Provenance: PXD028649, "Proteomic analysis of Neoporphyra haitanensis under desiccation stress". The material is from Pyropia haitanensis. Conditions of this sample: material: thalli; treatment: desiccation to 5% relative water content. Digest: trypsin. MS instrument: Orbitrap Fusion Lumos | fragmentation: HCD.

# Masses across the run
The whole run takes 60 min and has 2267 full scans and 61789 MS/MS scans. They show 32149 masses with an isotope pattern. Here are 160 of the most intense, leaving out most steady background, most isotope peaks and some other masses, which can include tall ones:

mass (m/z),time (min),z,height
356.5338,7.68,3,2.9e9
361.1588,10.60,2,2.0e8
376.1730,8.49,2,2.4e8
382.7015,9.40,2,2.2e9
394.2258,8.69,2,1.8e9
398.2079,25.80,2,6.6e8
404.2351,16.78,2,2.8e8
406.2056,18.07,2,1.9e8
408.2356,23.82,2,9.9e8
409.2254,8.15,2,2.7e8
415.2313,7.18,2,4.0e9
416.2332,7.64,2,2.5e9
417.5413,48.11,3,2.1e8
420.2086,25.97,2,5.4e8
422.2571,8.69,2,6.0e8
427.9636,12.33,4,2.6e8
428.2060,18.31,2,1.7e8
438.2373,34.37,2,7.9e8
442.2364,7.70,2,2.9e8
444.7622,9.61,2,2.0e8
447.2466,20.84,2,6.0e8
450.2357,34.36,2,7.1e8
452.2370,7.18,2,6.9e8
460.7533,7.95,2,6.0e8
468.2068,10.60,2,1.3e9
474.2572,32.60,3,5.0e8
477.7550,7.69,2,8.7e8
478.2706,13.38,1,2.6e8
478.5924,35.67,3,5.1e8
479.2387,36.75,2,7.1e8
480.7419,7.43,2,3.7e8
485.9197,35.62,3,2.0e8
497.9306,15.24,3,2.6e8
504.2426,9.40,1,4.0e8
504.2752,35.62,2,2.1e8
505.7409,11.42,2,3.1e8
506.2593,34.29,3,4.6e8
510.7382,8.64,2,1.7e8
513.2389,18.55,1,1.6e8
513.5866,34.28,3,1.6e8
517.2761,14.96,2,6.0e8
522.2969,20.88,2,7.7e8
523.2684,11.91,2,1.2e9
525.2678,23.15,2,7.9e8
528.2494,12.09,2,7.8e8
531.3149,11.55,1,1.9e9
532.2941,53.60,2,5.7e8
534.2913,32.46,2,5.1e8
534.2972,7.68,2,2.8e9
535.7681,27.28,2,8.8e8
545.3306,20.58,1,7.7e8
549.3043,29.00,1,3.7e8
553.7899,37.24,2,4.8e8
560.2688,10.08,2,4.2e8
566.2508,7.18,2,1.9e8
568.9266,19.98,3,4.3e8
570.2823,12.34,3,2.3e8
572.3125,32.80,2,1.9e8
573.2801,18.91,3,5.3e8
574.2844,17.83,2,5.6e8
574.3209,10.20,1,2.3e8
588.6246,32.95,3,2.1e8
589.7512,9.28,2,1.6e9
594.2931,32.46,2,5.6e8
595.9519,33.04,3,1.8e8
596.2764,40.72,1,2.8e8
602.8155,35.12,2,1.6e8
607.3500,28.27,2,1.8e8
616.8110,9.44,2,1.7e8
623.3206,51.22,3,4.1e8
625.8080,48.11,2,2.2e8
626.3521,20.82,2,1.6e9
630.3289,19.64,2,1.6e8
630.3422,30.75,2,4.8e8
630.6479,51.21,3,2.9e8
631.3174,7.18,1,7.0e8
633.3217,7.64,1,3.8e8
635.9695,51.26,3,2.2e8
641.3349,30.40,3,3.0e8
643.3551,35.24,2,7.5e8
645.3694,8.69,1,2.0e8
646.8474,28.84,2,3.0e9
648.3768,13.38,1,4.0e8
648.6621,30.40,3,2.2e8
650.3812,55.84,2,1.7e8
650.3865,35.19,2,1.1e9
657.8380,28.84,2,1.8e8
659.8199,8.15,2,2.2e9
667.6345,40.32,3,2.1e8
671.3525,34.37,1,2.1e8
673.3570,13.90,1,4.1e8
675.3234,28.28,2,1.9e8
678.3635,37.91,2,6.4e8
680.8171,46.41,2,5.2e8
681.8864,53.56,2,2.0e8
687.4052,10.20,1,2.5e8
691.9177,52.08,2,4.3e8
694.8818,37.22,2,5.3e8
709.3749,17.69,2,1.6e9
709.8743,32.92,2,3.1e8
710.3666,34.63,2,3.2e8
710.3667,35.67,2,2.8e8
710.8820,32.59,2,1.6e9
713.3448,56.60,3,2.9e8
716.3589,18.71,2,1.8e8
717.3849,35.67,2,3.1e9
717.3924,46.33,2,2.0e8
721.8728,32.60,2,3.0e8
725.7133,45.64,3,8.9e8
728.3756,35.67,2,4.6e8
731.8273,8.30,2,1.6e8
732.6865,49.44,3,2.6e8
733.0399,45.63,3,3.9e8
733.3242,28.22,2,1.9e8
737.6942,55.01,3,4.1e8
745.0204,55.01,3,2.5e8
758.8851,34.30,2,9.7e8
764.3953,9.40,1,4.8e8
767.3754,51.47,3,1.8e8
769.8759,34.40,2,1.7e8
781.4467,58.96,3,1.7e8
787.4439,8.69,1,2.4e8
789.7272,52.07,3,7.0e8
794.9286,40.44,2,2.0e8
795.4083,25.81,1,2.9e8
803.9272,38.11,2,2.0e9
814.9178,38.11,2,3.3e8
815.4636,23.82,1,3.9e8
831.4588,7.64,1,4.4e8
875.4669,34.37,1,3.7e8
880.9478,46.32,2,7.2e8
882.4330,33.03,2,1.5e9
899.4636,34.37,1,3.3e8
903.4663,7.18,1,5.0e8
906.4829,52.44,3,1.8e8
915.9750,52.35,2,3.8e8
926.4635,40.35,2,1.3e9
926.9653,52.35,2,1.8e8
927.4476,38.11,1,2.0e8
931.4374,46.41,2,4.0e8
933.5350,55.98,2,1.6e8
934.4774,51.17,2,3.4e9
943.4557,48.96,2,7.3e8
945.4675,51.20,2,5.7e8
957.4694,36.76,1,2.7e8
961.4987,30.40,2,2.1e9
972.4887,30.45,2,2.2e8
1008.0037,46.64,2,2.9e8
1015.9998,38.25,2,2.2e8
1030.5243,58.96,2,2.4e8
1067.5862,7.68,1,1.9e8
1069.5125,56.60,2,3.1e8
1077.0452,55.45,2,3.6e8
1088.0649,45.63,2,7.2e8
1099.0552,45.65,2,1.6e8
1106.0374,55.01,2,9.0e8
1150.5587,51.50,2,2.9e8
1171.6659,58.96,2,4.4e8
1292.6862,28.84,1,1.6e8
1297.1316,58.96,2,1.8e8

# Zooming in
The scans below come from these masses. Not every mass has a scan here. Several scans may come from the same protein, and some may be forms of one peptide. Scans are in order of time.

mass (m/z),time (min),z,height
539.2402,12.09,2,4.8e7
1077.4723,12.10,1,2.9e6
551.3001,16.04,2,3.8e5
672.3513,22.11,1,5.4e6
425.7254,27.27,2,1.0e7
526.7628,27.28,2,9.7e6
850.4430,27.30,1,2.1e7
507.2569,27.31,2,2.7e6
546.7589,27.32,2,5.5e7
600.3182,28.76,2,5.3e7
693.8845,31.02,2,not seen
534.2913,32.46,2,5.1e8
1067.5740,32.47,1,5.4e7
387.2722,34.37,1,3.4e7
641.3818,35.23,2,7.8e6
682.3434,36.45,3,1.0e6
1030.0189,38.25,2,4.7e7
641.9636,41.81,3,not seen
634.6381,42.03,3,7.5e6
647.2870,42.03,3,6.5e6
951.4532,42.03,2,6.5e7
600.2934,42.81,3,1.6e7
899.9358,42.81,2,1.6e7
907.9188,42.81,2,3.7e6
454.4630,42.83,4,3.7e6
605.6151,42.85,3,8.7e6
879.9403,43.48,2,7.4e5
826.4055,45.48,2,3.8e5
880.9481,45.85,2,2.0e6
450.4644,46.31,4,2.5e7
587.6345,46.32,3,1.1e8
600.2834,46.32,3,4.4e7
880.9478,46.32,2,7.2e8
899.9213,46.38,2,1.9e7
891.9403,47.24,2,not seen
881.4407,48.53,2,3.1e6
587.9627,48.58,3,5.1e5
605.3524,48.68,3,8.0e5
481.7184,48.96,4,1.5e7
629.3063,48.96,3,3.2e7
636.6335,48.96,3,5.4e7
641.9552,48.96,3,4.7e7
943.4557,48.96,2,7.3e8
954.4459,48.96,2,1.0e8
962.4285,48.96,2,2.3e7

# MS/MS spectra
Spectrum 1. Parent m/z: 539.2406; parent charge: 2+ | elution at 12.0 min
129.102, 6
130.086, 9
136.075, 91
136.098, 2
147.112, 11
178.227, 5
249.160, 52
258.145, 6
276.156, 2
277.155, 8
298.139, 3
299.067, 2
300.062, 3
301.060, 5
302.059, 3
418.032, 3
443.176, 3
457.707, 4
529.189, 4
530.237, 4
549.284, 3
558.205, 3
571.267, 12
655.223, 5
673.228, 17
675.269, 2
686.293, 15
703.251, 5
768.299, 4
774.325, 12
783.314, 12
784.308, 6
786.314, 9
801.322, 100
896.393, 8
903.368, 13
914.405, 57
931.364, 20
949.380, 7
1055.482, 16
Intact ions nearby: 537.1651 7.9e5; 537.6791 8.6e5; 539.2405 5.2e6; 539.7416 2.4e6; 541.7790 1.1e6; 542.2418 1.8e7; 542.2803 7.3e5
Possible peptides: {"YLDDSSVEK and a sodium ion in place of a proton (+21.982 Da), position not fixed by the fragments": "90%"}
From: Allophycocyanin beta chain (apcB, P59857, Pyropia yezoensis)
Peaks accounted for: 129.10 (y1-H2O) | 130.09 (y1-NH3) | 136.08 (immonium Y) | 147.11 (y1) | 249.16 (a2) | 258.15 (y2-H2O) | 276.16 (y2) | 277.16 (b2) | 457.71 (y8++) | 529.19 (b4) | 530.24 (precursor-H2O++) | 549.28 (y5) | 686.29 (y6) | 703.25 (b6) | 783.31 (y7-H2O) | 784.31 (b7-H2O) | 801.32 (y7) | 896.39 (y8-H2O) | 903.37 (a8) | 914.41 (y8) | 931.36 (b8)

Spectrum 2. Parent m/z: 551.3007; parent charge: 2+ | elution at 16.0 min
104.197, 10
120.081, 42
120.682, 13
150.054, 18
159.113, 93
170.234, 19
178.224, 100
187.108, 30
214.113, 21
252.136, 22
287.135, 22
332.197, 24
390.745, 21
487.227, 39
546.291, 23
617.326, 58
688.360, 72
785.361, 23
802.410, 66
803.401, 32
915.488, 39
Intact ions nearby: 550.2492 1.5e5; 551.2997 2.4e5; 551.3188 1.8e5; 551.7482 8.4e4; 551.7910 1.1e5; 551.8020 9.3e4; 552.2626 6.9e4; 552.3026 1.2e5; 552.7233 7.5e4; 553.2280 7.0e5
Possible peptides: {"SVINAADVQGK": "99%"}
From: Allophycocyanin beta chain (apcB, P59857, Pyropia yezoensis)
Peaks accounted for: 159.11 (a2) | 187.11 (b2) | 332.20 (y3) | 546.29 (y5) | 617.33 (y6) | 688.36 (y7) | 802.41 (y8) | 915.49 (y9)

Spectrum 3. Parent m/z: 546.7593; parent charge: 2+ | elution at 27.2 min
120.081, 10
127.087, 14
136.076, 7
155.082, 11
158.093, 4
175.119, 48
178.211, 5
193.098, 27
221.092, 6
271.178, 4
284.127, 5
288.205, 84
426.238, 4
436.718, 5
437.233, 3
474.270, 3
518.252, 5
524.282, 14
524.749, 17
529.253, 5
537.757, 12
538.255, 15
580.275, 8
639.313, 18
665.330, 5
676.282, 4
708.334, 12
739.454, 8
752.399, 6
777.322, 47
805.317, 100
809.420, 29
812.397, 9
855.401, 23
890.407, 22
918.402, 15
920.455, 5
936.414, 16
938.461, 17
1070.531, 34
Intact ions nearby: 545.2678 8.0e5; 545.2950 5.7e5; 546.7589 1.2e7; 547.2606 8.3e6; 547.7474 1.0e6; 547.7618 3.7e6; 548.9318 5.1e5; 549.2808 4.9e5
Possible peptides: unassigned

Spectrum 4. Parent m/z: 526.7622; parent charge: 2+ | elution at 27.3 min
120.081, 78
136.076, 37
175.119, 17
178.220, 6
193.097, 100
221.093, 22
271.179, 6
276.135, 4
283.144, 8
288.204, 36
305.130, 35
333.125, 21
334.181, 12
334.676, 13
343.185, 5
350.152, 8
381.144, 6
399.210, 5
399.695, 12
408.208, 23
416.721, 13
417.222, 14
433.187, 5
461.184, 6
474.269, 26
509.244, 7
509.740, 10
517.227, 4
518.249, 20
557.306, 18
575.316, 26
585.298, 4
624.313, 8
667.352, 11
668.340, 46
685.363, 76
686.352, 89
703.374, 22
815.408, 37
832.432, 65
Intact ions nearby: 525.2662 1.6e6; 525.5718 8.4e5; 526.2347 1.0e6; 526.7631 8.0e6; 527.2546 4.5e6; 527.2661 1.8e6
Possible peptides: no peptide assigned

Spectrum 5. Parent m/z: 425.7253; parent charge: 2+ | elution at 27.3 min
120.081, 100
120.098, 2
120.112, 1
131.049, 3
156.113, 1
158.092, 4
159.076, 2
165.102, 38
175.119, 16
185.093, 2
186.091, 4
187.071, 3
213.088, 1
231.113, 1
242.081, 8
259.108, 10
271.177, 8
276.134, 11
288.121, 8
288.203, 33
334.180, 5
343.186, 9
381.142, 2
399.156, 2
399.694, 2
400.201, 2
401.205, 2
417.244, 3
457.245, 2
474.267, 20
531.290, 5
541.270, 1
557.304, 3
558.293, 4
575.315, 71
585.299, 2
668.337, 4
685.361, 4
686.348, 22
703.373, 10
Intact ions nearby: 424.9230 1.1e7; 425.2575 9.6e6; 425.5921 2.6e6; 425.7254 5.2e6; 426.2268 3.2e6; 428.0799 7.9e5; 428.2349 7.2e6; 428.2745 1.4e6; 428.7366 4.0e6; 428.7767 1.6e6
Possible peptides: {"FQTGELR": "99%"}
From: Allophycocyanin beta chain (apcB, P59857, Pyropia yezoensis)
Peaks accounted for: 120.08 (immonium F) | 158.09 (y1-NH3) | 159.08 (TG internal) | 175.12 (y1) | 187.07 (GE internal) | 259.11 (b2-NH3) | 271.18 (y2-NH3) | 276.13 (b2) | 288.12 (TGE internal) | 288.20 (y2) | 343.19 (y6-H2O++) | 401.21 (TGEL internal) | 417.24 (y3) | 457.25 (y4-NH3) | 474.27 (y4) | 557.30 (y5-H2O) | 558.29 (y5-NH3) | 575.32 (y5) | 685.36 (y6-H2O) | 686.35 (y6-NH3) | 703.37 (y6)

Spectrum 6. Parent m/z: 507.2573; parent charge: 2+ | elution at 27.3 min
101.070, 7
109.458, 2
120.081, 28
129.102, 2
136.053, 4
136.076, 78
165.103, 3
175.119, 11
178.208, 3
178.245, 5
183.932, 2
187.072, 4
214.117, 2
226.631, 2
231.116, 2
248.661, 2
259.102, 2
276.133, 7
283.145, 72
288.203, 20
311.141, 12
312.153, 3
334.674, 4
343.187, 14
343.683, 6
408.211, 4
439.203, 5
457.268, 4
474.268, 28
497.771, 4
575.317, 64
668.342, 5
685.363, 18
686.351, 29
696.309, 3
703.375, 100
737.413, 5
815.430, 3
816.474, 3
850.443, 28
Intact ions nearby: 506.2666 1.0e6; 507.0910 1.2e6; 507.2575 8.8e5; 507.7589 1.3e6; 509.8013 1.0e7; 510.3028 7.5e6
Against scan 5, this peptide measures about 163.06 Da heavier. The peaks in common include scan 5's y1, y2, y4, y5 and y6. Shifted by that mass: scan 5's b2 to 439.20 (b3 here).
Possible peptides: {"YFQTGELR": "99%"}
From: Allophycocyanin beta chain (apcB, P59857, Pyropia yezoensis)
Peaks accounted for: 101.07 (immonium Q) | 120.08 (immonium F) | 136.08 (immonium Y) | 175.12 (y1) | 187.07 (GE internal) | 276.13 (FQ internal) | 283.15 (a2) | 288.20 (y2) | 311.14 (b2) | 343.19 (y6-H2O++) | 439.20 (b3) | 474.27 (y4) | 575.32 (y5) | 685.36 (y6-H2O) | 686.35 (y6-NH3) | 703.38 (y6) | 850.44 (y7)

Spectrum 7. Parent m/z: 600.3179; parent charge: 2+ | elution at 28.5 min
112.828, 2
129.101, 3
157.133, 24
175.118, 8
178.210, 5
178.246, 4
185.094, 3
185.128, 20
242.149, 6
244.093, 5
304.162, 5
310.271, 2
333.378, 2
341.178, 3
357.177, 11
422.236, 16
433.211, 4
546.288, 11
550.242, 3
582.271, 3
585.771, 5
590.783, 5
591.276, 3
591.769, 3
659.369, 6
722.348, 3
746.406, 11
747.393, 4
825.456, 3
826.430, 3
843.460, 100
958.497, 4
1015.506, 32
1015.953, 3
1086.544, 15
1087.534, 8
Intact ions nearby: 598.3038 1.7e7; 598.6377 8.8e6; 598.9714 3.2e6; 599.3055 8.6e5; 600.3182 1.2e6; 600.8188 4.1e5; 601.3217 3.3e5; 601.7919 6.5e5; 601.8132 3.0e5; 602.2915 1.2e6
Possible peptides: {"LAGDPSILEER": "99%"}
From: Allophycocyanin beta chain (apcB, P59857, Pyropia yezoensis)
Peaks accounted for: 157.13 (a2) | 175.12 (y1) | 185.09 (PS internal) | 185.13 (b2) | 242.15 (b3) | 244.09 (AGD internal) | 304.16 (y2) | 357.18 (b4) | 422.24 (y7++) | 433.21 (y3) | 546.29 (y4) | 659.37 (y5) | 746.41 (y6) | 825.46 (y7-H2O) | 826.43 (y7-NH3) | 843.46 (y7) | 958.50 (y8) | 1015.51 (y9) | 1086.54 (y10)

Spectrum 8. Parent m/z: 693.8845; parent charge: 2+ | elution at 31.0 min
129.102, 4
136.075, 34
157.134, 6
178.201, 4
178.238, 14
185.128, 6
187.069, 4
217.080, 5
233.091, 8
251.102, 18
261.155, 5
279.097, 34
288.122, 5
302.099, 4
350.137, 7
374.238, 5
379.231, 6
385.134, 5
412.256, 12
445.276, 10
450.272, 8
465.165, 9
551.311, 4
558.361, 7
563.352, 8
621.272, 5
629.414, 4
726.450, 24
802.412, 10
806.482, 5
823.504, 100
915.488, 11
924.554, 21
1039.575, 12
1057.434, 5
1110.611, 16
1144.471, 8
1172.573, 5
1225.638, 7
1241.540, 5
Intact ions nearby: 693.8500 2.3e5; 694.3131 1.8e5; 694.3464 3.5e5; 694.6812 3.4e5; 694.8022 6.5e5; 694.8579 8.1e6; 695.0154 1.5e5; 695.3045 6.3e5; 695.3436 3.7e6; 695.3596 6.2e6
Possible peptides: {"AITSVINAADVQGK": "60%"}
From: Allophycocyanin beta chain (apcB, P59857, Pyropia yezoensis), if the peptide is right
Peaks accounted for: 129.10 (y1-H2O) | 157.13 (a2) | 185.13 (b2) | 802.41 (y8) | 915.49 (y9)

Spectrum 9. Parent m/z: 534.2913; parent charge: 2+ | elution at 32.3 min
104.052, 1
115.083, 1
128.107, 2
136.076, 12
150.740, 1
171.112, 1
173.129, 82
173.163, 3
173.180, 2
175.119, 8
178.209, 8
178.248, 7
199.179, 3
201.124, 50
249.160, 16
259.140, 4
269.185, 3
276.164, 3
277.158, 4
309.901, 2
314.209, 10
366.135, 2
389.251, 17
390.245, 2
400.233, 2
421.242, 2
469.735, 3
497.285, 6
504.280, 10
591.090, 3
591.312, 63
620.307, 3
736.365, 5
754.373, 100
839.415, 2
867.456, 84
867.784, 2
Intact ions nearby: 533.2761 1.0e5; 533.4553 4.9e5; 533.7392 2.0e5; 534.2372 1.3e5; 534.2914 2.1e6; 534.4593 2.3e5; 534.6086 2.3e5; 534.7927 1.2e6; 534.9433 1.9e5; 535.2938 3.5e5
Possible peptides: {"SLLYSDITR": "99%"}
From: Allophycocyanin beta chain (apcB, P59857, Pyropia yezoensis)
Peaks accounted for: 136.08 (immonium Y) | 173.13 (a2) | 175.12 (y1) | 201.12 (b2) | 259.14 (y2-NH3) | 276.16 (y2) | 314.21 (b3) | 389.25 (y3) | 504.28 (y4) | 591.31 (y5) | 736.37 (y6-H2O) | 754.37 (y6) | 867.46 (y7)

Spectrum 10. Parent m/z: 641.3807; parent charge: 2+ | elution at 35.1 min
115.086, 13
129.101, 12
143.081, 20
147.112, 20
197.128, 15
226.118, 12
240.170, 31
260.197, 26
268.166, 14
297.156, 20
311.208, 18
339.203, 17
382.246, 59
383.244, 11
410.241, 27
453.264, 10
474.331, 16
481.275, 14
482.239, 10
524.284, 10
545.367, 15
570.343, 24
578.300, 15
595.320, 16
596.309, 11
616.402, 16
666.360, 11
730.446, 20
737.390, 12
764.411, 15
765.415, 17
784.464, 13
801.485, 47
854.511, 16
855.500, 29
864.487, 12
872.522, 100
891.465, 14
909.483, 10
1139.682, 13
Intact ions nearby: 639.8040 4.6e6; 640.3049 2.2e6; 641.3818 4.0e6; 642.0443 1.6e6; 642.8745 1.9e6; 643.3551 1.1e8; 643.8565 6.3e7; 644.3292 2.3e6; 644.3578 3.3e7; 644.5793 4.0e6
Possible peptides: {"AAAT(-h2o)IAANAATIIK": "85%"}
From: Allophycocyanin beta chain (apcB, P59857, Pyropia yezoensis)
Peaks accounted for: 115.09 (a2) | 129.10 (y1-H2O) | 143.08 (b2) | 147.11 (y1) | 197.13 (T(-h2o)I internal) | 226.12 (AAT(-h2o) internal) | 260.20 (y2) | 268.17 (AT(-h2o)I internal) | 297.16 (b4) | 339.20 (AAT(-h2o)I internal) | 382.25 (a5) | 410.24 (b5) | 474.33 (y4) | 481.28 (b6) | 545.37 (y5) | 570.34 (y12++) | 616.40 (y6) | 666.36 (b8) | 730.45 (y7) | 737.39 (b9) | 784.46 (y8-NH3) | 801.49 (y8) | 854.51 (y9-H2O) | 855.50 (y9-NH3) | 872.52 (y9) | 891.47 (b11-H2O) | 909.48 (b11) | 1139.68 (y12)

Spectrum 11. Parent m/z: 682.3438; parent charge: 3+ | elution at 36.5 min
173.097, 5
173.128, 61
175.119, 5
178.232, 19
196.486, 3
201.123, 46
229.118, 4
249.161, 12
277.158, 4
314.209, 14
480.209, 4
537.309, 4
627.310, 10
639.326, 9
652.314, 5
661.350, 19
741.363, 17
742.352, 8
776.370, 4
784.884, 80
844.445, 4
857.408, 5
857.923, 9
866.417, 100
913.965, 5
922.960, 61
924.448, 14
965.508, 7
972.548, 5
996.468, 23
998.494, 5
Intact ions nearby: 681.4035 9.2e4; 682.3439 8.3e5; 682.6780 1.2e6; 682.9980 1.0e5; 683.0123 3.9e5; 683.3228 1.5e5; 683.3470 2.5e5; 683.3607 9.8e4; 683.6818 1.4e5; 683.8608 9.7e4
Compared with scan 9, this peptide measures about 977.44 Da heavier. Shared peaks include scan 9's b2, b3 and y1.
Possible peptides: {"SLLYSDITRPGGNMYTTR": "90%"}
From: Allophycocyanin beta chain (apcB, P59857, Pyropia yezoensis)
Peaks accounted for: 173.13 (a2) | 175.12 (y1) | 201.12 (b2) | 229.12 (DI internal) | 249.16 (LY-CO internal) | 277.16 (LY internal) | 314.21 (b3) | 627.31 (y11++) | 741.36 (y13++) | 776.37 (y14-NH3++) | 784.88 (y14++) | 857.41 (y15-H2O++) | 866.42 (y15++) | 913.97 (y16-H2O++) | 922.96 (y16++) | 996.47 (y9)

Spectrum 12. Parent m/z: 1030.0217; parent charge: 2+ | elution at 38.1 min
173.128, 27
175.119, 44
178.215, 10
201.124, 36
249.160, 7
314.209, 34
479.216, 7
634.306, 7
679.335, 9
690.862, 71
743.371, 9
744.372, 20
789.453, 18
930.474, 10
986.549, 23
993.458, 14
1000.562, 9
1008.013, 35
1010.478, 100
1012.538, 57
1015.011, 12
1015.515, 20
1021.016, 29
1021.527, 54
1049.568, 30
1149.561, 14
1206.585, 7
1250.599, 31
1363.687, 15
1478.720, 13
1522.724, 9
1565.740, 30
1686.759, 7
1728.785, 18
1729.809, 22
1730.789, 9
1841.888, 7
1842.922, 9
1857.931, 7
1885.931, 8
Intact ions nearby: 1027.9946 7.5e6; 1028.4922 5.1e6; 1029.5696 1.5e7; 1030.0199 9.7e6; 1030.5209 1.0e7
Possible peptides: not identified

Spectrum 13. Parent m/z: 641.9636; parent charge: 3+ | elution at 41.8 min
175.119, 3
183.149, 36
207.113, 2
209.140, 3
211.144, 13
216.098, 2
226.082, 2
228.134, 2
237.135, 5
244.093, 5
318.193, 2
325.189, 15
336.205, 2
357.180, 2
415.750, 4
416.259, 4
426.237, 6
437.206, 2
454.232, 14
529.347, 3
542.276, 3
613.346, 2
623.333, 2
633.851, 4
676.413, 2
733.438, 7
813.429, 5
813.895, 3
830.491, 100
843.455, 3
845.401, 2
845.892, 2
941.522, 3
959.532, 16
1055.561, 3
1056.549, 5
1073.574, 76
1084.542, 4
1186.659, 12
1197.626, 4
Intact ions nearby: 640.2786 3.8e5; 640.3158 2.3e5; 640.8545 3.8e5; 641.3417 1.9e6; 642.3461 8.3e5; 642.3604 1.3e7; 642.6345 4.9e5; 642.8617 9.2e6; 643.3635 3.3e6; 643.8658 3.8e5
Possible peptides: unknown

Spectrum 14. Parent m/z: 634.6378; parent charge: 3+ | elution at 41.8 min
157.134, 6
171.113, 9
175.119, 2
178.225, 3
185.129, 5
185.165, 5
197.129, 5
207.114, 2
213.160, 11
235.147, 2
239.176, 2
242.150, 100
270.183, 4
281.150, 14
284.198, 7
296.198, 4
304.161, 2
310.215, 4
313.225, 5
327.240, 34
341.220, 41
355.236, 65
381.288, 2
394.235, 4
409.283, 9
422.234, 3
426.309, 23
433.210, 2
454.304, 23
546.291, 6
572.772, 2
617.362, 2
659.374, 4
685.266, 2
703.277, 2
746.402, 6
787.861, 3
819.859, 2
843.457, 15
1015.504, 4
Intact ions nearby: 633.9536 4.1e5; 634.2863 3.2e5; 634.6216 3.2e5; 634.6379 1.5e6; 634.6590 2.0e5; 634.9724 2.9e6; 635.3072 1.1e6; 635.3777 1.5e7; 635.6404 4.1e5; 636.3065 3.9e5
Against scan 7, the neutral mass is about 702.27 Da heavier. Shared peaks include scan 7's y2, y3, y4, y5, y6, y7, y7++ and y9.
Possible peptides: {"YATYGM(ox)LAGDPSILEER": "90%"}
From: Allophycocyanin beta chain (apcB, P59857, Pyropia yezoensis)
Peaks accounted for: 175.12 (y1) | 207.11 (a2) | 304.16 (y2) | 422.23 (y7++) | 433.21 (y3) | 546.29 (y4) | 659.37 (y5) | 685.27 (b6-H2O) | 703.28 (b6) | 746.40 (y6) | 843.46 (y7) | 1015.50 (y9)

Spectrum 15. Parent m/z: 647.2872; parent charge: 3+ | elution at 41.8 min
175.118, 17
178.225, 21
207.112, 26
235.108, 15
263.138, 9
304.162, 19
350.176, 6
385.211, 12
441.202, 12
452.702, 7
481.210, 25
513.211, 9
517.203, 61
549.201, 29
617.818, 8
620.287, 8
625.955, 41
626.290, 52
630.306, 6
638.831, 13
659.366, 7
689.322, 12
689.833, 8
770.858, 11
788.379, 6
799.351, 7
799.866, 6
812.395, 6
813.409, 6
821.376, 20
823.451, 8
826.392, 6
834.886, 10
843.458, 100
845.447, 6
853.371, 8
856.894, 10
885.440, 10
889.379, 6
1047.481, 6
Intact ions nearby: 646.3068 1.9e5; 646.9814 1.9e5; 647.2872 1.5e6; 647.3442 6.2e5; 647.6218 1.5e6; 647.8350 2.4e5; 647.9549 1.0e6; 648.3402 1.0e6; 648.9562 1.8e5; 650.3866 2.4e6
Possible peptides: {"YATYGM(ox)LAGDPSILEER, carrying a calcium ion in place of two protons (+37.947 Da) at an undetermined site": "40%"}
From: Allophycocyanin beta chain (apcB, P59857, Pyropia yezoensis), if the peptide is right
Peaks accounted for: 175.12 (y1) | 207.11 (a2) | 235.11 (b2) | 304.16 (y2) | 481.21 (b4-H2O) | 625.96 (precursor-CH4SO+++) | 626.29 (precursor-CH4SO+++ 13C) | 659.37 (y5) | 821.38 (y15-CH4SO++) | 843.46 (y7) | 853.37 (y15++)

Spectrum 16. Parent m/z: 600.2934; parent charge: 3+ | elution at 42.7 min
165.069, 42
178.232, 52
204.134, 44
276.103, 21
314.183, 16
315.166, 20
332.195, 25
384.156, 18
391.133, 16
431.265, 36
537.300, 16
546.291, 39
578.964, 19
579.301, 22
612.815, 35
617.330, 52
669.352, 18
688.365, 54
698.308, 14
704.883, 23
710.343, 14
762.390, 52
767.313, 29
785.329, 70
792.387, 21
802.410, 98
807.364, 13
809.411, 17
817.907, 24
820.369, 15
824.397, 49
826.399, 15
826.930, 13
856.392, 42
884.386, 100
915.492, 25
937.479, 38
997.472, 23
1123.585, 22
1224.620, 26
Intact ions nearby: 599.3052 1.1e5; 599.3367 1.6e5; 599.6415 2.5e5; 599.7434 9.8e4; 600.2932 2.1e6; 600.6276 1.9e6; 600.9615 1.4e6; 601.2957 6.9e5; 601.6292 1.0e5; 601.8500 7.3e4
Possible peptides: not identified

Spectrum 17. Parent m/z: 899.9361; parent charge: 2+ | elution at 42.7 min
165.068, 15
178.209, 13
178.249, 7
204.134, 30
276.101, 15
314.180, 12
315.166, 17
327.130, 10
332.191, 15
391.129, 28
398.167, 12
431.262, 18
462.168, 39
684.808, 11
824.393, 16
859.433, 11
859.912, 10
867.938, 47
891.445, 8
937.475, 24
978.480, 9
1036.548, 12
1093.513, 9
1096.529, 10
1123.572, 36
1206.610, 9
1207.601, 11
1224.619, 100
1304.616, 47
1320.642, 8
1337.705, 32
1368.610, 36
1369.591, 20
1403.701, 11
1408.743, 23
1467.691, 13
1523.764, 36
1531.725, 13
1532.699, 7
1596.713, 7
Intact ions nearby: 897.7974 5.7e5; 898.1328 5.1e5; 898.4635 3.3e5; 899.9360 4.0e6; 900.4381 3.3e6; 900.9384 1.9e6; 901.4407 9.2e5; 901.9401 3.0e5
Possible peptides: {"M(ox)QDAITSVINAADVQGK with a sodium ion in place of a proton (+21.982 Da); the site is not settled": "90%"}
From: Allophycocyanin beta chain (apcB, P59857, Pyropia yezoensis)
Peaks accounted for: 204.13 (y2) | 276.10 (b2) | 314.18 (y3-H2O) | 315.17 (y3-NH3) | 327.13 (b3-CH4SO) | 332.19 (y3) | 391.13 (b3) | 398.17 (b4-CH4SO) | 431.26 (y4) | 462.17 (b4) | 824.39 (y8) | 867.94 (precursor-CH4SO++) | 937.48 (y9) | 1036.55 (y10) | 1123.57 (y11) | 1206.61 (y12-H2O) | 1207.60 (y12-NH3) | 1224.62 (y12) | 1304.62 (b13-CH4SO) | 1337.71 (y13) | 1368.61 (b13) | 1408.74 (y14) | 1467.69 (b14) | 1523.76 (y15)

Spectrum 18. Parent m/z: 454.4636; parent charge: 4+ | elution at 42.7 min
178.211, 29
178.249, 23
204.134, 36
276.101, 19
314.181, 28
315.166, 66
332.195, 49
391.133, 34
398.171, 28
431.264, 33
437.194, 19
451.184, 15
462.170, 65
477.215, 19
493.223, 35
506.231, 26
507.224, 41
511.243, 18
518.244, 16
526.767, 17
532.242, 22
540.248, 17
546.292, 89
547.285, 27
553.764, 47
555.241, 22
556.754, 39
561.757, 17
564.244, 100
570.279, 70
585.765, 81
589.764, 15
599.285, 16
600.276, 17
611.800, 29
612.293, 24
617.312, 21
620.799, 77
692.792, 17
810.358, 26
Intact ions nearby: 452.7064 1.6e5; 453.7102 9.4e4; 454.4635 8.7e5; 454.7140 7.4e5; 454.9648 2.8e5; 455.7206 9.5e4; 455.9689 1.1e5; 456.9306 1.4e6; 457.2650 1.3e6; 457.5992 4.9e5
Relative to scan 17, the neutral mass is about 15.97 Da heavier. Shared peaks include scan 17's b2, b3, b4, y2, y3 and y4.
Possible peptides: {"M(ox)QDAITSVINAADVQGK with a calcium ion in place of two protons (+37.947 Da) (unlocalised)": "90%"}
From: Allophycocyanin beta chain (apcB, P59857, Pyropia yezoensis)
Peaks accounted for: 204.13 (y2) | 276.10 (b2) | 315.17 (y3-NH3) | 332.20 (y3) | 391.13 (b3) | 398.17 (b4-CH4SO) | 431.26 (y4) | 462.17 (b4) | 477.22 (y9++) | 518.24 (y10-NH3++) | 526.77 (y10++) | 561.76 (y11-NH3++) | 570.28 (y11++) | 611.80 (y12-H2O++) | 612.29 (y12-NH3++) | 620.80 (y12++)

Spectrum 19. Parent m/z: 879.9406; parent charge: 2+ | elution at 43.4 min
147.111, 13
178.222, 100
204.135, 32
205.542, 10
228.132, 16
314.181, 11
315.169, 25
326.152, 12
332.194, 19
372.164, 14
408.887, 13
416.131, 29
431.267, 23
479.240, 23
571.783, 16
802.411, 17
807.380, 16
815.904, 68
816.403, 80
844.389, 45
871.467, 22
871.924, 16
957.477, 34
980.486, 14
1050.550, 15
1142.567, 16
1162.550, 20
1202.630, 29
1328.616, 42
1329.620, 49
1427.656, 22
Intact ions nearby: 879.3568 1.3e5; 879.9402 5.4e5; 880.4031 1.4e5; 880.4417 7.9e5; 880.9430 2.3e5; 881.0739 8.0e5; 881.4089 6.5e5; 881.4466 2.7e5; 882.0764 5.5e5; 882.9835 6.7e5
Against scan 17, this peptide measures about 39.99 Da lighter. Recurring here: that scan's y2, y3 and y4. Moved by the same mass: that scan's b13 to 1328.62.
Possible peptides: {"M(ox)QD(-h2o)AITSVINAADVQGK": "75%", "M(ox)QDAIT(-h2o)SVINAADVQGK": "5%"}
The site of the modification is ambiguous.
From: Allophycocyanin beta chain (apcB, P59857, Pyropia yezoensis), if the peptide is right
Fragments explained for the first candidate: 147.11 (y1) | 204.14 (y2) | 314.18 (y3-H2O) | 315.17 (y3-NH3) | 332.19 (y3) | 431.27 (y4) | 802.41 (y8) | 844.39 (b8) | 957.48 (b9) | 1142.57 (b11) | 1202.63 (y12) | 1328.62 (b13) | 1329.62 (b13 13C) | 1427.66 (b14)

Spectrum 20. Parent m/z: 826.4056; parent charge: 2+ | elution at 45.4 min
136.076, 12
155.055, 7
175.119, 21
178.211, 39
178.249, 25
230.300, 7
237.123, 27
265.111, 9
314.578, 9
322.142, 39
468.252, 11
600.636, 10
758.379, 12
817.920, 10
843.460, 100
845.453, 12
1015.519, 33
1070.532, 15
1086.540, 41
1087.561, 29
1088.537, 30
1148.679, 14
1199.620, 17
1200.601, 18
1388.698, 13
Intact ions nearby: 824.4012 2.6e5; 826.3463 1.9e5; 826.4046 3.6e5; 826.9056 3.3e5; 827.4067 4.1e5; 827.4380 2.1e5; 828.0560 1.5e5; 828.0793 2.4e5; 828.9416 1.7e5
Compared with scan 7, this peptide measures about 452.18 Da heavier. Recurring here: that scan's y1, y7, y9 and y10.
Possible peptides: {"TYGMLAGDPSILEER": "90%"}
From: Allophycocyanin beta chain (apcB, P59857, Pyropia yezoensis)
Peaks accounted for: 136.08 (immonium Y) | 175.12 (y1) | 237.12 (a2) | 322.14 (b3) | 843.46 (y7) | 1015.52 (y9) | 1086.54 (y10) | 1199.62 (y11)

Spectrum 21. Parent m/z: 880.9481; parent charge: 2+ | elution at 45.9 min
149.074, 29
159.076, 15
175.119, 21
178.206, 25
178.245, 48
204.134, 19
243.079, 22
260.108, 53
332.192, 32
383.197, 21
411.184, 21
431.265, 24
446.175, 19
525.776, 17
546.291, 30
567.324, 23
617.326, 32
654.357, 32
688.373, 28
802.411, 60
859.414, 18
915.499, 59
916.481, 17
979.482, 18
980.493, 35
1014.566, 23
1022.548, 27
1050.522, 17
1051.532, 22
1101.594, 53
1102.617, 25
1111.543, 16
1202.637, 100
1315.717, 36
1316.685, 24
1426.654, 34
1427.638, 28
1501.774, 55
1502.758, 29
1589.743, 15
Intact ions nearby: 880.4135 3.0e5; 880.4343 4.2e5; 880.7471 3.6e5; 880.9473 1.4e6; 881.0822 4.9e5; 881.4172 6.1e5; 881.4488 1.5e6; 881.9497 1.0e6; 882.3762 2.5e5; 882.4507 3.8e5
Compared with scan 2, the neutral mass is about 659.29 Da heavier. The peaks in common include scan 2's y3, y5, y6, y7, y8 and y9.
Possible peptides: {"MQDAITSVINAADVQGK": "99%"}
From: Allophycocyanin beta chain (apcB, P59857, Pyropia yezoensis)
Peaks accounted for: 204.13 (y2) | 243.08 (b2-NH3) | 260.11 (b2) | 332.19 (y3) | 431.27 (y4) | 446.18 (b4) | 546.29 (y5) | 617.33 (y6) | 688.37 (y7) | 802.41 (y8) | 915.50 (y9) | 1014.57 (y10) | 1101.59 (y11) | 1202.64 (y12) | 1315.72 (y13) | 1501.77 (y15)

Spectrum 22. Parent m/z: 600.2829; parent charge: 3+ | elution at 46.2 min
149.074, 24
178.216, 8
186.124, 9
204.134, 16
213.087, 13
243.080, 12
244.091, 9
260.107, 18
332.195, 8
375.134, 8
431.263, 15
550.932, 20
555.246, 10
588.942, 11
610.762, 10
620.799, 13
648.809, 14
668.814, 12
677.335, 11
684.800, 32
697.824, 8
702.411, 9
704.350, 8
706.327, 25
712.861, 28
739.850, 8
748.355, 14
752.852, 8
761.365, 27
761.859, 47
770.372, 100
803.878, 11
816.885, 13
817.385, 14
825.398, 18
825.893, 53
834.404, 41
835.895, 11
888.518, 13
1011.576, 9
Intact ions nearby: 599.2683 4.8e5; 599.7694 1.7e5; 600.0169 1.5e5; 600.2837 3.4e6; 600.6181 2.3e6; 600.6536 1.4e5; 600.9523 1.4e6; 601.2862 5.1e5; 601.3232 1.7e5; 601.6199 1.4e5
Compared with scan 18, the neutral mass is about 16.00 Da lighter. Recurring here: scan 18's y2, y3, y4 and y12++. Shifted by that mass: that scan's b2 to 260.11, b3 to 375.13.
Possible peptides: {"MQDAITSVINAADVQGK, carrying a calcium ion in place of two protons (+37.947 Da) at an undetermined site": "90%"}
From: Allophycocyanin beta chain (apcB, P59857, Pyropia yezoensis)
Peaks accounted for: 186.12 (y2-H2O) | 204.13 (y2) | 243.08 (b2-NH3) | 244.09 (QD internal) | 260.11 (b2) | 332.20 (y3) | 375.13 (b3) | 431.26 (y4) | 620.80 (y12++) | 677.34 (y13++) | 704.35 (y14-NH3++) | 712.86 (y14++) | 761.37 (y15-H2O++) | 761.86 (y15-NH3++) | 770.37 (y15++) | 825.40 (y16-H2O++) | 825.89 (y16-NH3++) | 834.40 (y16++)

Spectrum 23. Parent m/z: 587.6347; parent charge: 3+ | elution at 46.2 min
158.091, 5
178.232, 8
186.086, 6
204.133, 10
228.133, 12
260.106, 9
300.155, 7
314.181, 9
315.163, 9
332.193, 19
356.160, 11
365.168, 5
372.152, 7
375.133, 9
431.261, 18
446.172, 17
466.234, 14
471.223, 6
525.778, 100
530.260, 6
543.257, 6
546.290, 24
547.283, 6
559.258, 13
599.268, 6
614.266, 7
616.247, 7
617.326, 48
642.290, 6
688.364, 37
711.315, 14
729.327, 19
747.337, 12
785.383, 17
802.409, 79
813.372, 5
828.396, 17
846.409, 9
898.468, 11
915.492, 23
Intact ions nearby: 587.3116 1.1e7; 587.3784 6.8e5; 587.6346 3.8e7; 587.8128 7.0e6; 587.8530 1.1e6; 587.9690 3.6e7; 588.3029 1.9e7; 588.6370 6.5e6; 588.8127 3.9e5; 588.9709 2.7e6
The same neutral mass as scan 21, in a different charge state and at about the same time. Recurring here: scan 21's y2, y3, y4, y5, y6, y7, y8 and y9.
Possible peptides: {"MQDAITSVINAADVQGK": "99%"}
From: Allophycocyanin beta chain (apcB, P59857, Pyropia yezoensis)
Peaks accounted for: 158.09 (NA-CO internal) | 186.09 (NA internal) | 204.13 (y2) | 228.13 (IN internal) | 260.11 (b2) | 300.16 (DAI internal) | 314.18 (y3-H2O) | 315.16 (y3-NH3) | 332.19 (y3) | 372.15 (NAAD internal) | 375.13 (b3) | 431.26 (y4) | 446.17 (b4) | 546.29 (y5) | 559.26 (b5) | 617.33 (y6) | 642.29 (b6-H2O) | 688.36 (y7) | 729.33 (b7-H2O) | 747.34 (b7) | 785.38 (y8-NH3) | 802.41 (y8) | 828.40 (b8-H2O) | 846.41 (b8) | 898.47 (y9-NH3) | 915.49 (y9)

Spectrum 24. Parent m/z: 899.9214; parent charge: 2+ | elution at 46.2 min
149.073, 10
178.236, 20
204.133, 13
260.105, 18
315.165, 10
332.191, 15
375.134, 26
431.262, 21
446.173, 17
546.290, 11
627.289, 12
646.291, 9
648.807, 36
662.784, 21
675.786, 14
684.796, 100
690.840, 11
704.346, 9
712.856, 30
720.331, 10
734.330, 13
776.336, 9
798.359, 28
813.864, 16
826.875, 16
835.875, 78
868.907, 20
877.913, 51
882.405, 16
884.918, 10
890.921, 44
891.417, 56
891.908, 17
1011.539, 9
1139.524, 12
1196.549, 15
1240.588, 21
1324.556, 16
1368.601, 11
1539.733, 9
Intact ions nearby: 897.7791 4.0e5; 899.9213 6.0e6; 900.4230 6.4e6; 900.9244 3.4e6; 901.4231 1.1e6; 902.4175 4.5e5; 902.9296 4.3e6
The same neutral mass as scan 22, in a different charge state and at about the same time. The peaks in common include scan 22's b2, b3, y2, y3, y4 and y14++.
Possible peptides: {"MQDAITSVINAADVQGK + a calcium ion in place of two protons (+37.947 Da) (site open)": "90%"}
From: Allophycocyanin beta chain (apcB, P59857, Pyropia yezoensis)
Peaks accounted for: 204.13 (y2) | 260.11 (b2) | 315.17 (y3-NH3) | 332.19 (y3) | 375.13 (b3) | 431.26 (y4) | 446.17 (b4) | 704.35 (y14-NH3++) | 712.86 (y14++) | 890.92 (precursor-H2O++) | 891.42 (precursor-NH3++) | 1139.52 (y11) | 1240.59 (y12) | 1368.60 (b13) | 1539.73 (y15)

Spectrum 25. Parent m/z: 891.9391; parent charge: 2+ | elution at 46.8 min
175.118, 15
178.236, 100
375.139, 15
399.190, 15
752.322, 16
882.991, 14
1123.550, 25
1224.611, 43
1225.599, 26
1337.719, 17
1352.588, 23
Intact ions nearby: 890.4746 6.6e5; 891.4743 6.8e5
Possible peptides: {"MQDAITSVINAADVQGK with a sodium ion in place of a proton (+21.982 Da); the site is not settled": "40%"}
From: Allophycocyanin beta chain (apcB, P59857, Pyropia yezoensis), if the peptide is right
Peaks accounted for: 375.14 (b3) | 1123.55 (y11) | 1224.61 (y12) | 1337.72 (y13) | 1352.59 (b13)

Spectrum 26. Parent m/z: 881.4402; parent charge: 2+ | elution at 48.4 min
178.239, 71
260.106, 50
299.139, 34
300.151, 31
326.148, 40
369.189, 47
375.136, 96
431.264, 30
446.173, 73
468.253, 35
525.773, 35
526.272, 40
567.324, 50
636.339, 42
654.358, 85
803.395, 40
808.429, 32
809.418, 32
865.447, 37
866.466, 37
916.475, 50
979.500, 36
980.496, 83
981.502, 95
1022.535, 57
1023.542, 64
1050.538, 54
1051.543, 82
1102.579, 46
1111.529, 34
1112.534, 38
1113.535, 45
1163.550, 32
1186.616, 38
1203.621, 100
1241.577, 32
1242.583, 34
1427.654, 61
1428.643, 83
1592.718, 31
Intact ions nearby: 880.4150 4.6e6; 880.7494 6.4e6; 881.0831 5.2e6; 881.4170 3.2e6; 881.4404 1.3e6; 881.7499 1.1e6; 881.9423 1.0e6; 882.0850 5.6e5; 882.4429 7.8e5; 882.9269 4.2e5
Compared with scan 23, this peptide measures about 0.98 Da heavier. The peaks in common include that scan's b2, b3, b4 and y4. Moved by the same mass: that scan's y8 to 803.40, y9 to 916.48.
Possible peptides: {"MQDAITSVIN(deam)AADVQGK": "90%"}
From: Allophycocyanin beta chain (apcB, P59857, Pyropia yezoensis)
Peaks accounted for: 260.11 (b2) | 375.14 (b3) | 431.26 (y4) | 446.17 (b4) | 803.40 (y8) | 916.48 (y9) | 1102.58 (y11) | 1203.62 (y12)

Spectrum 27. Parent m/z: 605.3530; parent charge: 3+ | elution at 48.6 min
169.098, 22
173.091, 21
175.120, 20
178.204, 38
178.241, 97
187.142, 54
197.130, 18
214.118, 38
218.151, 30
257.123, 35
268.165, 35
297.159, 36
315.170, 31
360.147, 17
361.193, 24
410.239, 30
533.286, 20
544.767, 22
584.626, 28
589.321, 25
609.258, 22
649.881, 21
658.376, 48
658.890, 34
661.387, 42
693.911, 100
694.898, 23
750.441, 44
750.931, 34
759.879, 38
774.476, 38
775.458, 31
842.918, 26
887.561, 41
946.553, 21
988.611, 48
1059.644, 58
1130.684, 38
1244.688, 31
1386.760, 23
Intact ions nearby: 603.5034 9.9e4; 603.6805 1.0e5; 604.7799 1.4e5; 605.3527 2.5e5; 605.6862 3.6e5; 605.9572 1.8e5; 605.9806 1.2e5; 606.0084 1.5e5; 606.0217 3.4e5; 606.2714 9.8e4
Possible peptides: {"AAATIAANAATIIKESVAK": "99%"}
From: Allophycocyanin beta chain (apcB, P59857, Pyropia yezoensis)
Peaks accounted for: 173.09 (AT internal) | 214.12 (b3) | 218.15 (y2) | 257.12 (AAN internal) | 297.16 (b4-H2O) | 315.17 (b4) | 410.24 (b5-H2O) | 533.29 (y5) | 649.88 (y13-NH3++) | 658.38 (y13++) | 661.39 (y6) | 693.91 (y14++) | 750.44 (y15++) | 774.48 (y7) | 887.56 (y8) | 988.61 (y9) | 1059.64 (y10) | 1130.68 (y11)

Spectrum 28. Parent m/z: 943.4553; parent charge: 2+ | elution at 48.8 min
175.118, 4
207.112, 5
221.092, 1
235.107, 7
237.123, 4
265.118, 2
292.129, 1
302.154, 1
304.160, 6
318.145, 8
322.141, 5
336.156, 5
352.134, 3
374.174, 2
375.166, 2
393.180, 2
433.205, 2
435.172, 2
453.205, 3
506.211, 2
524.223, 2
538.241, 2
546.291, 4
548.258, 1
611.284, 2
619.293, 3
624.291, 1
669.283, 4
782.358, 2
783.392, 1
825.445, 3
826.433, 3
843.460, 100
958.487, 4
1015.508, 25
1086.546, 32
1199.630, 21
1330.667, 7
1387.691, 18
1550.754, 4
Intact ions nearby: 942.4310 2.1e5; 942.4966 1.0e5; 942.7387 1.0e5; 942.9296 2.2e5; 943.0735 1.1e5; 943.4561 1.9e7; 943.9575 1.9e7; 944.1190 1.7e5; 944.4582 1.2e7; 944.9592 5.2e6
Against scan 14, the neutral mass is about 16.00 Da lighter. Shared peaks include that scan's y1, y2, y3, y4, y7 and y9.
Possible peptides: {"YATYGMLAGDPSILEER": "99%"}
From: Allophycocyanin beta chain (apcB, P59857, Pyropia yezoensis)
Peaks accounted for: 175.12 (y1) | 207.11 (a2) | 221.09 (YG internal) | 235.11 (b2) | 237.12 (TY-CO internal) | 265.12 (TY internal) | 302.15 (GML internal) | 304.16 (y2) | 318.15 (b3-H2O) | 322.14 (TYG internal) | 336.16 (b3) | 352.13 (YGM internal) | 393.18 (ATYG internal) | 433.21 (y3) | 546.29 (y4) | 782.36 (b7-H2O) | 825.45 (y7-H2O) | 826.43 (y7-NH3) | 843.46 (y7) | 958.49 (y8) | 1015.51 (y9) | 1086.55 (y10) | 1199.63 (y11) | 1330.67 (y12) | 1387.69 (y13) | 1550.75 (y14)

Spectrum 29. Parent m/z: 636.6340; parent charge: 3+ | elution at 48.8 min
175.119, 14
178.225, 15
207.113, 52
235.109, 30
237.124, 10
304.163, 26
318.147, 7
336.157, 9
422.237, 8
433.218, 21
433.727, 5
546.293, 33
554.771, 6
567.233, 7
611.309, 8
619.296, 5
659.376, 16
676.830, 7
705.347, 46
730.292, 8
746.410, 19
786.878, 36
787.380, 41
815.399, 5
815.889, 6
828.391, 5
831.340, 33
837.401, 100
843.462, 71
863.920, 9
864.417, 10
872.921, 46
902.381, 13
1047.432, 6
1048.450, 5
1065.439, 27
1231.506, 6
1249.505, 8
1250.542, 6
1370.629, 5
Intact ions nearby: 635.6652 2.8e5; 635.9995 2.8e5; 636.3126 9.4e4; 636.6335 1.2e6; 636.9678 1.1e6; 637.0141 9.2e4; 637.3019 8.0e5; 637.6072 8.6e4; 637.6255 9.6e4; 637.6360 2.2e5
Relative to scan 28, this peptide measures about 21.98 Da heavier. The peaks in common include scan 28's b2, b3, y1, y2, y4 and y7.
Possible peptides: {"YATYGMLAGDPSILEER + a sodium ion in place of a proton (+21.982 Da) (site open)": "90%"}
From: Allophycocyanin beta chain (apcB, P59857, Pyropia yezoensis)
Peaks accounted for: 175.12 (y1) | 207.11 (a2) | 235.11 (b2) | 304.16 (y2) | 318.15 (b3-H2O) | 336.16 (b3) | 422.24 (y7++) | 546.29 (y4) | 554.77 (y10++) | 611.31 (y11++) | 659.38 (y5) | 676.83 (y12++) | 705.35 (y13++) | 746.41 (y6) | 786.88 (y14++) | 787.38 (y14++ 13C) | 828.39 (y15-H2O++) | 837.40 (y15++) | 843.46 (y7) | 863.92 (y16-H2O++) | 864.42 (y16-NH3++) | 872.92 (y16++) | 1047.43 (b10-H2O) | 1065.44 (b10) | 1231.51 (b12-H2O) | 1249.51 (b12)

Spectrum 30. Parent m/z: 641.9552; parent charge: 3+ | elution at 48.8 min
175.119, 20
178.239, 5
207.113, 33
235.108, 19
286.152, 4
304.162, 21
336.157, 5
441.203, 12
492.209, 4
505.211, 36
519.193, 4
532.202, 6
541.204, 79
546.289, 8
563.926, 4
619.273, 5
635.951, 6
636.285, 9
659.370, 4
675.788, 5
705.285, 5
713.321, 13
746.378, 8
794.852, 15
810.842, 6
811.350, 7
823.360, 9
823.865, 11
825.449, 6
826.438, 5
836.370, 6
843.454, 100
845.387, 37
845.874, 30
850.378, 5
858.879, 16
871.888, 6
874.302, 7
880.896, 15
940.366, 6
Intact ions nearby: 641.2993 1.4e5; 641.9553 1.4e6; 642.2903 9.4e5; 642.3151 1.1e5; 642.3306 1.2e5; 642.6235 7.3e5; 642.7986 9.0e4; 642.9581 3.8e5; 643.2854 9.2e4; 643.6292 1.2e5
Compared with scan 28, this peptide measures about 37.95 Da heavier. The peaks in common include scan 28's b2, b3, y1, y2, y4 and y7.
Possible peptides: {"YATYGMLAGDPSILEER + a calcium ion in place of two protons (+37.947 Da) (site open)": "90%"}
From: Allophycocyanin beta chain (apcB, P59857, Pyropia yezoensis)
Peaks accounted for: 175.12 (y1) | 207.11 (a2) | 235.11 (b2) | 286.15 (y2-H2O) | 304.16 (y2) | 336.16 (b3) | 546.29 (y4) | 635.95 (precursor-H2O+++) | 636.29 (precursor-NH3+++) | 659.37 (y5) | 713.32 (y13++) | 794.85 (y14++) | 825.45 (y7-H2O) | 826.44 (y7-NH3) | 836.37 (y15-H2O++) | 843.45 (y7) | 871.89 (y16-H2O++) | 880.90 (y16++)

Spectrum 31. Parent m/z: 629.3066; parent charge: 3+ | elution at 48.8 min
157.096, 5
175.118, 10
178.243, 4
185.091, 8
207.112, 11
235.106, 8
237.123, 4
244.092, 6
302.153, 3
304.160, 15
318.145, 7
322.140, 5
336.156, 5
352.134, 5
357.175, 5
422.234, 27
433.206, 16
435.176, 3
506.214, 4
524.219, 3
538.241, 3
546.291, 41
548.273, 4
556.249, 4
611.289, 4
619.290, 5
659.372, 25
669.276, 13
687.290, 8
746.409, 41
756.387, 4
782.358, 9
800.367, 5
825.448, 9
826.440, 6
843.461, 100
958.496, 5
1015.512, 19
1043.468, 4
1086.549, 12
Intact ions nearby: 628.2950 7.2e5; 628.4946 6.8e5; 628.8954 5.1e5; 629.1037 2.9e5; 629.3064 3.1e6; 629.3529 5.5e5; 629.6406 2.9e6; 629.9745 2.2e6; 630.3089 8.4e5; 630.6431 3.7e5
Same neutral mass as scan 28, in a different charge state and at about the same time. Recurring here: that scan's y1, y2, y3, y4, y7, y8, y9 and y10.
Possible peptides: {"YATYGMLAGDPSILEER": "99%"}
From: Allophycocyanin beta chain (apcB, P59857, Pyropia yezoensis)
Peaks accounted for: 157.10 (PS-CO internal) | 175.12 (y1) | 185.09 (PS internal) | 207.11 (a2) | 235.11 (b2) | 244.09 (AGD internal) | 302.15 (GML internal) | 304.16 (y2) | 318.15 (b3-H2O) | 322.14 (TYG internal) | 336.16 (b3) | 352.13 (YGM internal) | 422.23 (y7++) | 433.21 (y3) | 546.29 (y4) | 556.25 (b5) | 659.37 (y5) | 669.28 (b6-H2O) | 687.29 (b6) | 746.41 (y6) | 782.36 (b7-H2O) | 800.37 (b7) | 825.45 (y7-H2O) | 826.44 (y7-NH3) | 843.46 (y7) | 958.50 (y8) | 1015.51 (y9) | 1043.47 (b10) | 1086.55 (y10)

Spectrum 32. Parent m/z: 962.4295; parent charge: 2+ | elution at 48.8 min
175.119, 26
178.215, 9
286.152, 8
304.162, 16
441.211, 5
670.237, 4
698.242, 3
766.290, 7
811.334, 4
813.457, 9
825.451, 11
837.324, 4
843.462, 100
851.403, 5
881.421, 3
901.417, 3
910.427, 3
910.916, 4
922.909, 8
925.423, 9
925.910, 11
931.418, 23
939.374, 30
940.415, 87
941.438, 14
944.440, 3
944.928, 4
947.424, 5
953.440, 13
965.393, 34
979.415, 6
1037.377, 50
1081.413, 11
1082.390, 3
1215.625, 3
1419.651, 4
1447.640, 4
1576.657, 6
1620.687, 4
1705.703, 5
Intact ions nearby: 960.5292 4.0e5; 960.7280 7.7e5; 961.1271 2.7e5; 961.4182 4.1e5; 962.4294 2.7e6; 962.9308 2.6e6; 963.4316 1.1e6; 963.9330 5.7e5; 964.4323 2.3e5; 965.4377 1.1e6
Possible peptides: no reliable match

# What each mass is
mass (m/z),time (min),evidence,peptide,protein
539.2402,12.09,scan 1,"YLDDSSVEK plus a sodium ion in place of a proton (+21.982 Da), site not determined",apcB
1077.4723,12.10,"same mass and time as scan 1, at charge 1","YLDDSSVEK and a sodium ion in place of a proton (+21.982 Da), position not fixed by the fragments",apcB
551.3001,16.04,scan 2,SVINAADVQGK,apcB
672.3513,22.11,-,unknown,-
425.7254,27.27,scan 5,FQTGELR,apcB
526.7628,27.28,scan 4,unknown,-
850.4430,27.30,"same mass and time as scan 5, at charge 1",FQTGELR,apcB
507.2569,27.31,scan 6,YFQTGELR,apcB
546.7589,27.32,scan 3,unknown,-
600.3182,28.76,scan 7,LAGDPSILEER,apcB
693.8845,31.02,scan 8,AITSVINAADVQGK (uncertain),"apcB, if the peptide is right"
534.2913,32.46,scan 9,SLLYSDITR,apcB
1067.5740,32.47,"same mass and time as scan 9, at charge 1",SLLYSDITR,apcB
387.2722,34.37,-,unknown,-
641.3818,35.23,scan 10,AAAT(-h2o)IAANAATIIK,apcB
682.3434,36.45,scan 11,SLLYSDITRPGGNMYTTR,apcB
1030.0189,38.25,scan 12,unknown,-
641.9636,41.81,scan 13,unknown,-
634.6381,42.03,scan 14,YATYGM(ox)LAGDPSILEER,apcB
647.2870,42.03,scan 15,"YATYGM(ox)LAGDPSILEER, carrying a calcium ion in place of two protons (+37.947 Da) at an undetermined site (only a guess)","apcB, if the peptide is right"
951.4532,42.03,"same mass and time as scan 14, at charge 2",YATYGM(ox)LAGDPSILEER,apcB
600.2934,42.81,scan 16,unknown,-
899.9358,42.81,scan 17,M(ox)QDAITSVINAADVQGK with a sodium ion in place of a proton (+21.982 Da) (unlocalised),apcB
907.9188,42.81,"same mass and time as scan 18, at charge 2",M(ox)QDAITSVINAADVQGK with a calcium ion in place of two protons (+37.947 Da); the site is not settled,apcB
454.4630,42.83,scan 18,M(ox)QDAITSVINAADVQGK + a calcium ion in place of two protons (+37.947 Da) (site open),apcB
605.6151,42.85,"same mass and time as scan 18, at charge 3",M(ox)QDAITSVINAADVQGK + a calcium ion in place of two protons (+37.947 Da) (site open),apcB
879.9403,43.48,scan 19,M(ox)QD(-h2o)AITSVINAADVQGK (uncertain),"apcB, if the peptide is right"
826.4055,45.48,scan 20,TYGMLAGDPSILEER,apcB
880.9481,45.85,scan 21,MQDAITSVINAADVQGK,apcB
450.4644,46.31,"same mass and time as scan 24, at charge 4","MQDAITSVINAADVQGK and a calcium ion in place of two protons (+37.947 Da), position not fixed by the fragments",apcB
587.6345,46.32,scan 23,MQDAITSVINAADVQGK,apcB
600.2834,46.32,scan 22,MQDAITSVINAADVQGK with a calcium ion in place of two protons (+37.947 Da); the site is not settled,apcB
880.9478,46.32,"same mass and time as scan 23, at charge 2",MQDAITSVINAADVQGK,apcB
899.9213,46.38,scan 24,MQDAITSVINAADVQGK + a calcium ion in place of two protons (+37.947 Da) (site open),apcB
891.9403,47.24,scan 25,"MQDAITSVINAADVQGK, carrying a sodium ion in place of a proton (+21.982 Da) at an undetermined site (only a guess)","apcB, if the peptide is right"
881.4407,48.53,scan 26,MQDAITSVIN(deam)AADVQGK,apcB
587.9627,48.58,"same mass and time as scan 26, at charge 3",MQDAITSVIN(deam)AADVQGK,apcB
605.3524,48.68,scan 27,AAATIAANAATIIKESVAK,apcB
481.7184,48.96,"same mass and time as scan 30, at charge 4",YATYGMLAGDPSILEER with a calcium ion in place of two protons (+37.947 Da) (unlocalised),apcB
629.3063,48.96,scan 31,YATYGMLAGDPSILEER,apcB
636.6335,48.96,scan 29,"YATYGMLAGDPSILEER, carrying a sodium ion in place of a proton (+21.982 Da) at an undetermined site",apcB
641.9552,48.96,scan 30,YATYGMLAGDPSILEER + a calcium ion in place of two protons (+37.947 Da) (site open),apcB
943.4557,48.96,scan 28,YATYGMLAGDPSILEER,apcB
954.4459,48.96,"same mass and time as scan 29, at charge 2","YATYGMLAGDPSILEER, carrying a sodium ion in place of a proton (+21.982 Da) at an undetermined site",apcB
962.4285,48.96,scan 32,unknown,-

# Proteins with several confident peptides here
- Scans 1, 2, 5, 6, 7, 9, 10, 11, 14, 17, 18, 20, 21, 22, 23, 24, 26, 27, 28, 29, 30 and 31: 12 peptides of Allophycocyanin beta chain (apcB, P59857, Pyropia yezoensis). These scans cover residues 1-26, 30-37, 40-76 and 91-107 of its 161 residues. Scans 8, 15, 19 and 25 may belong here too.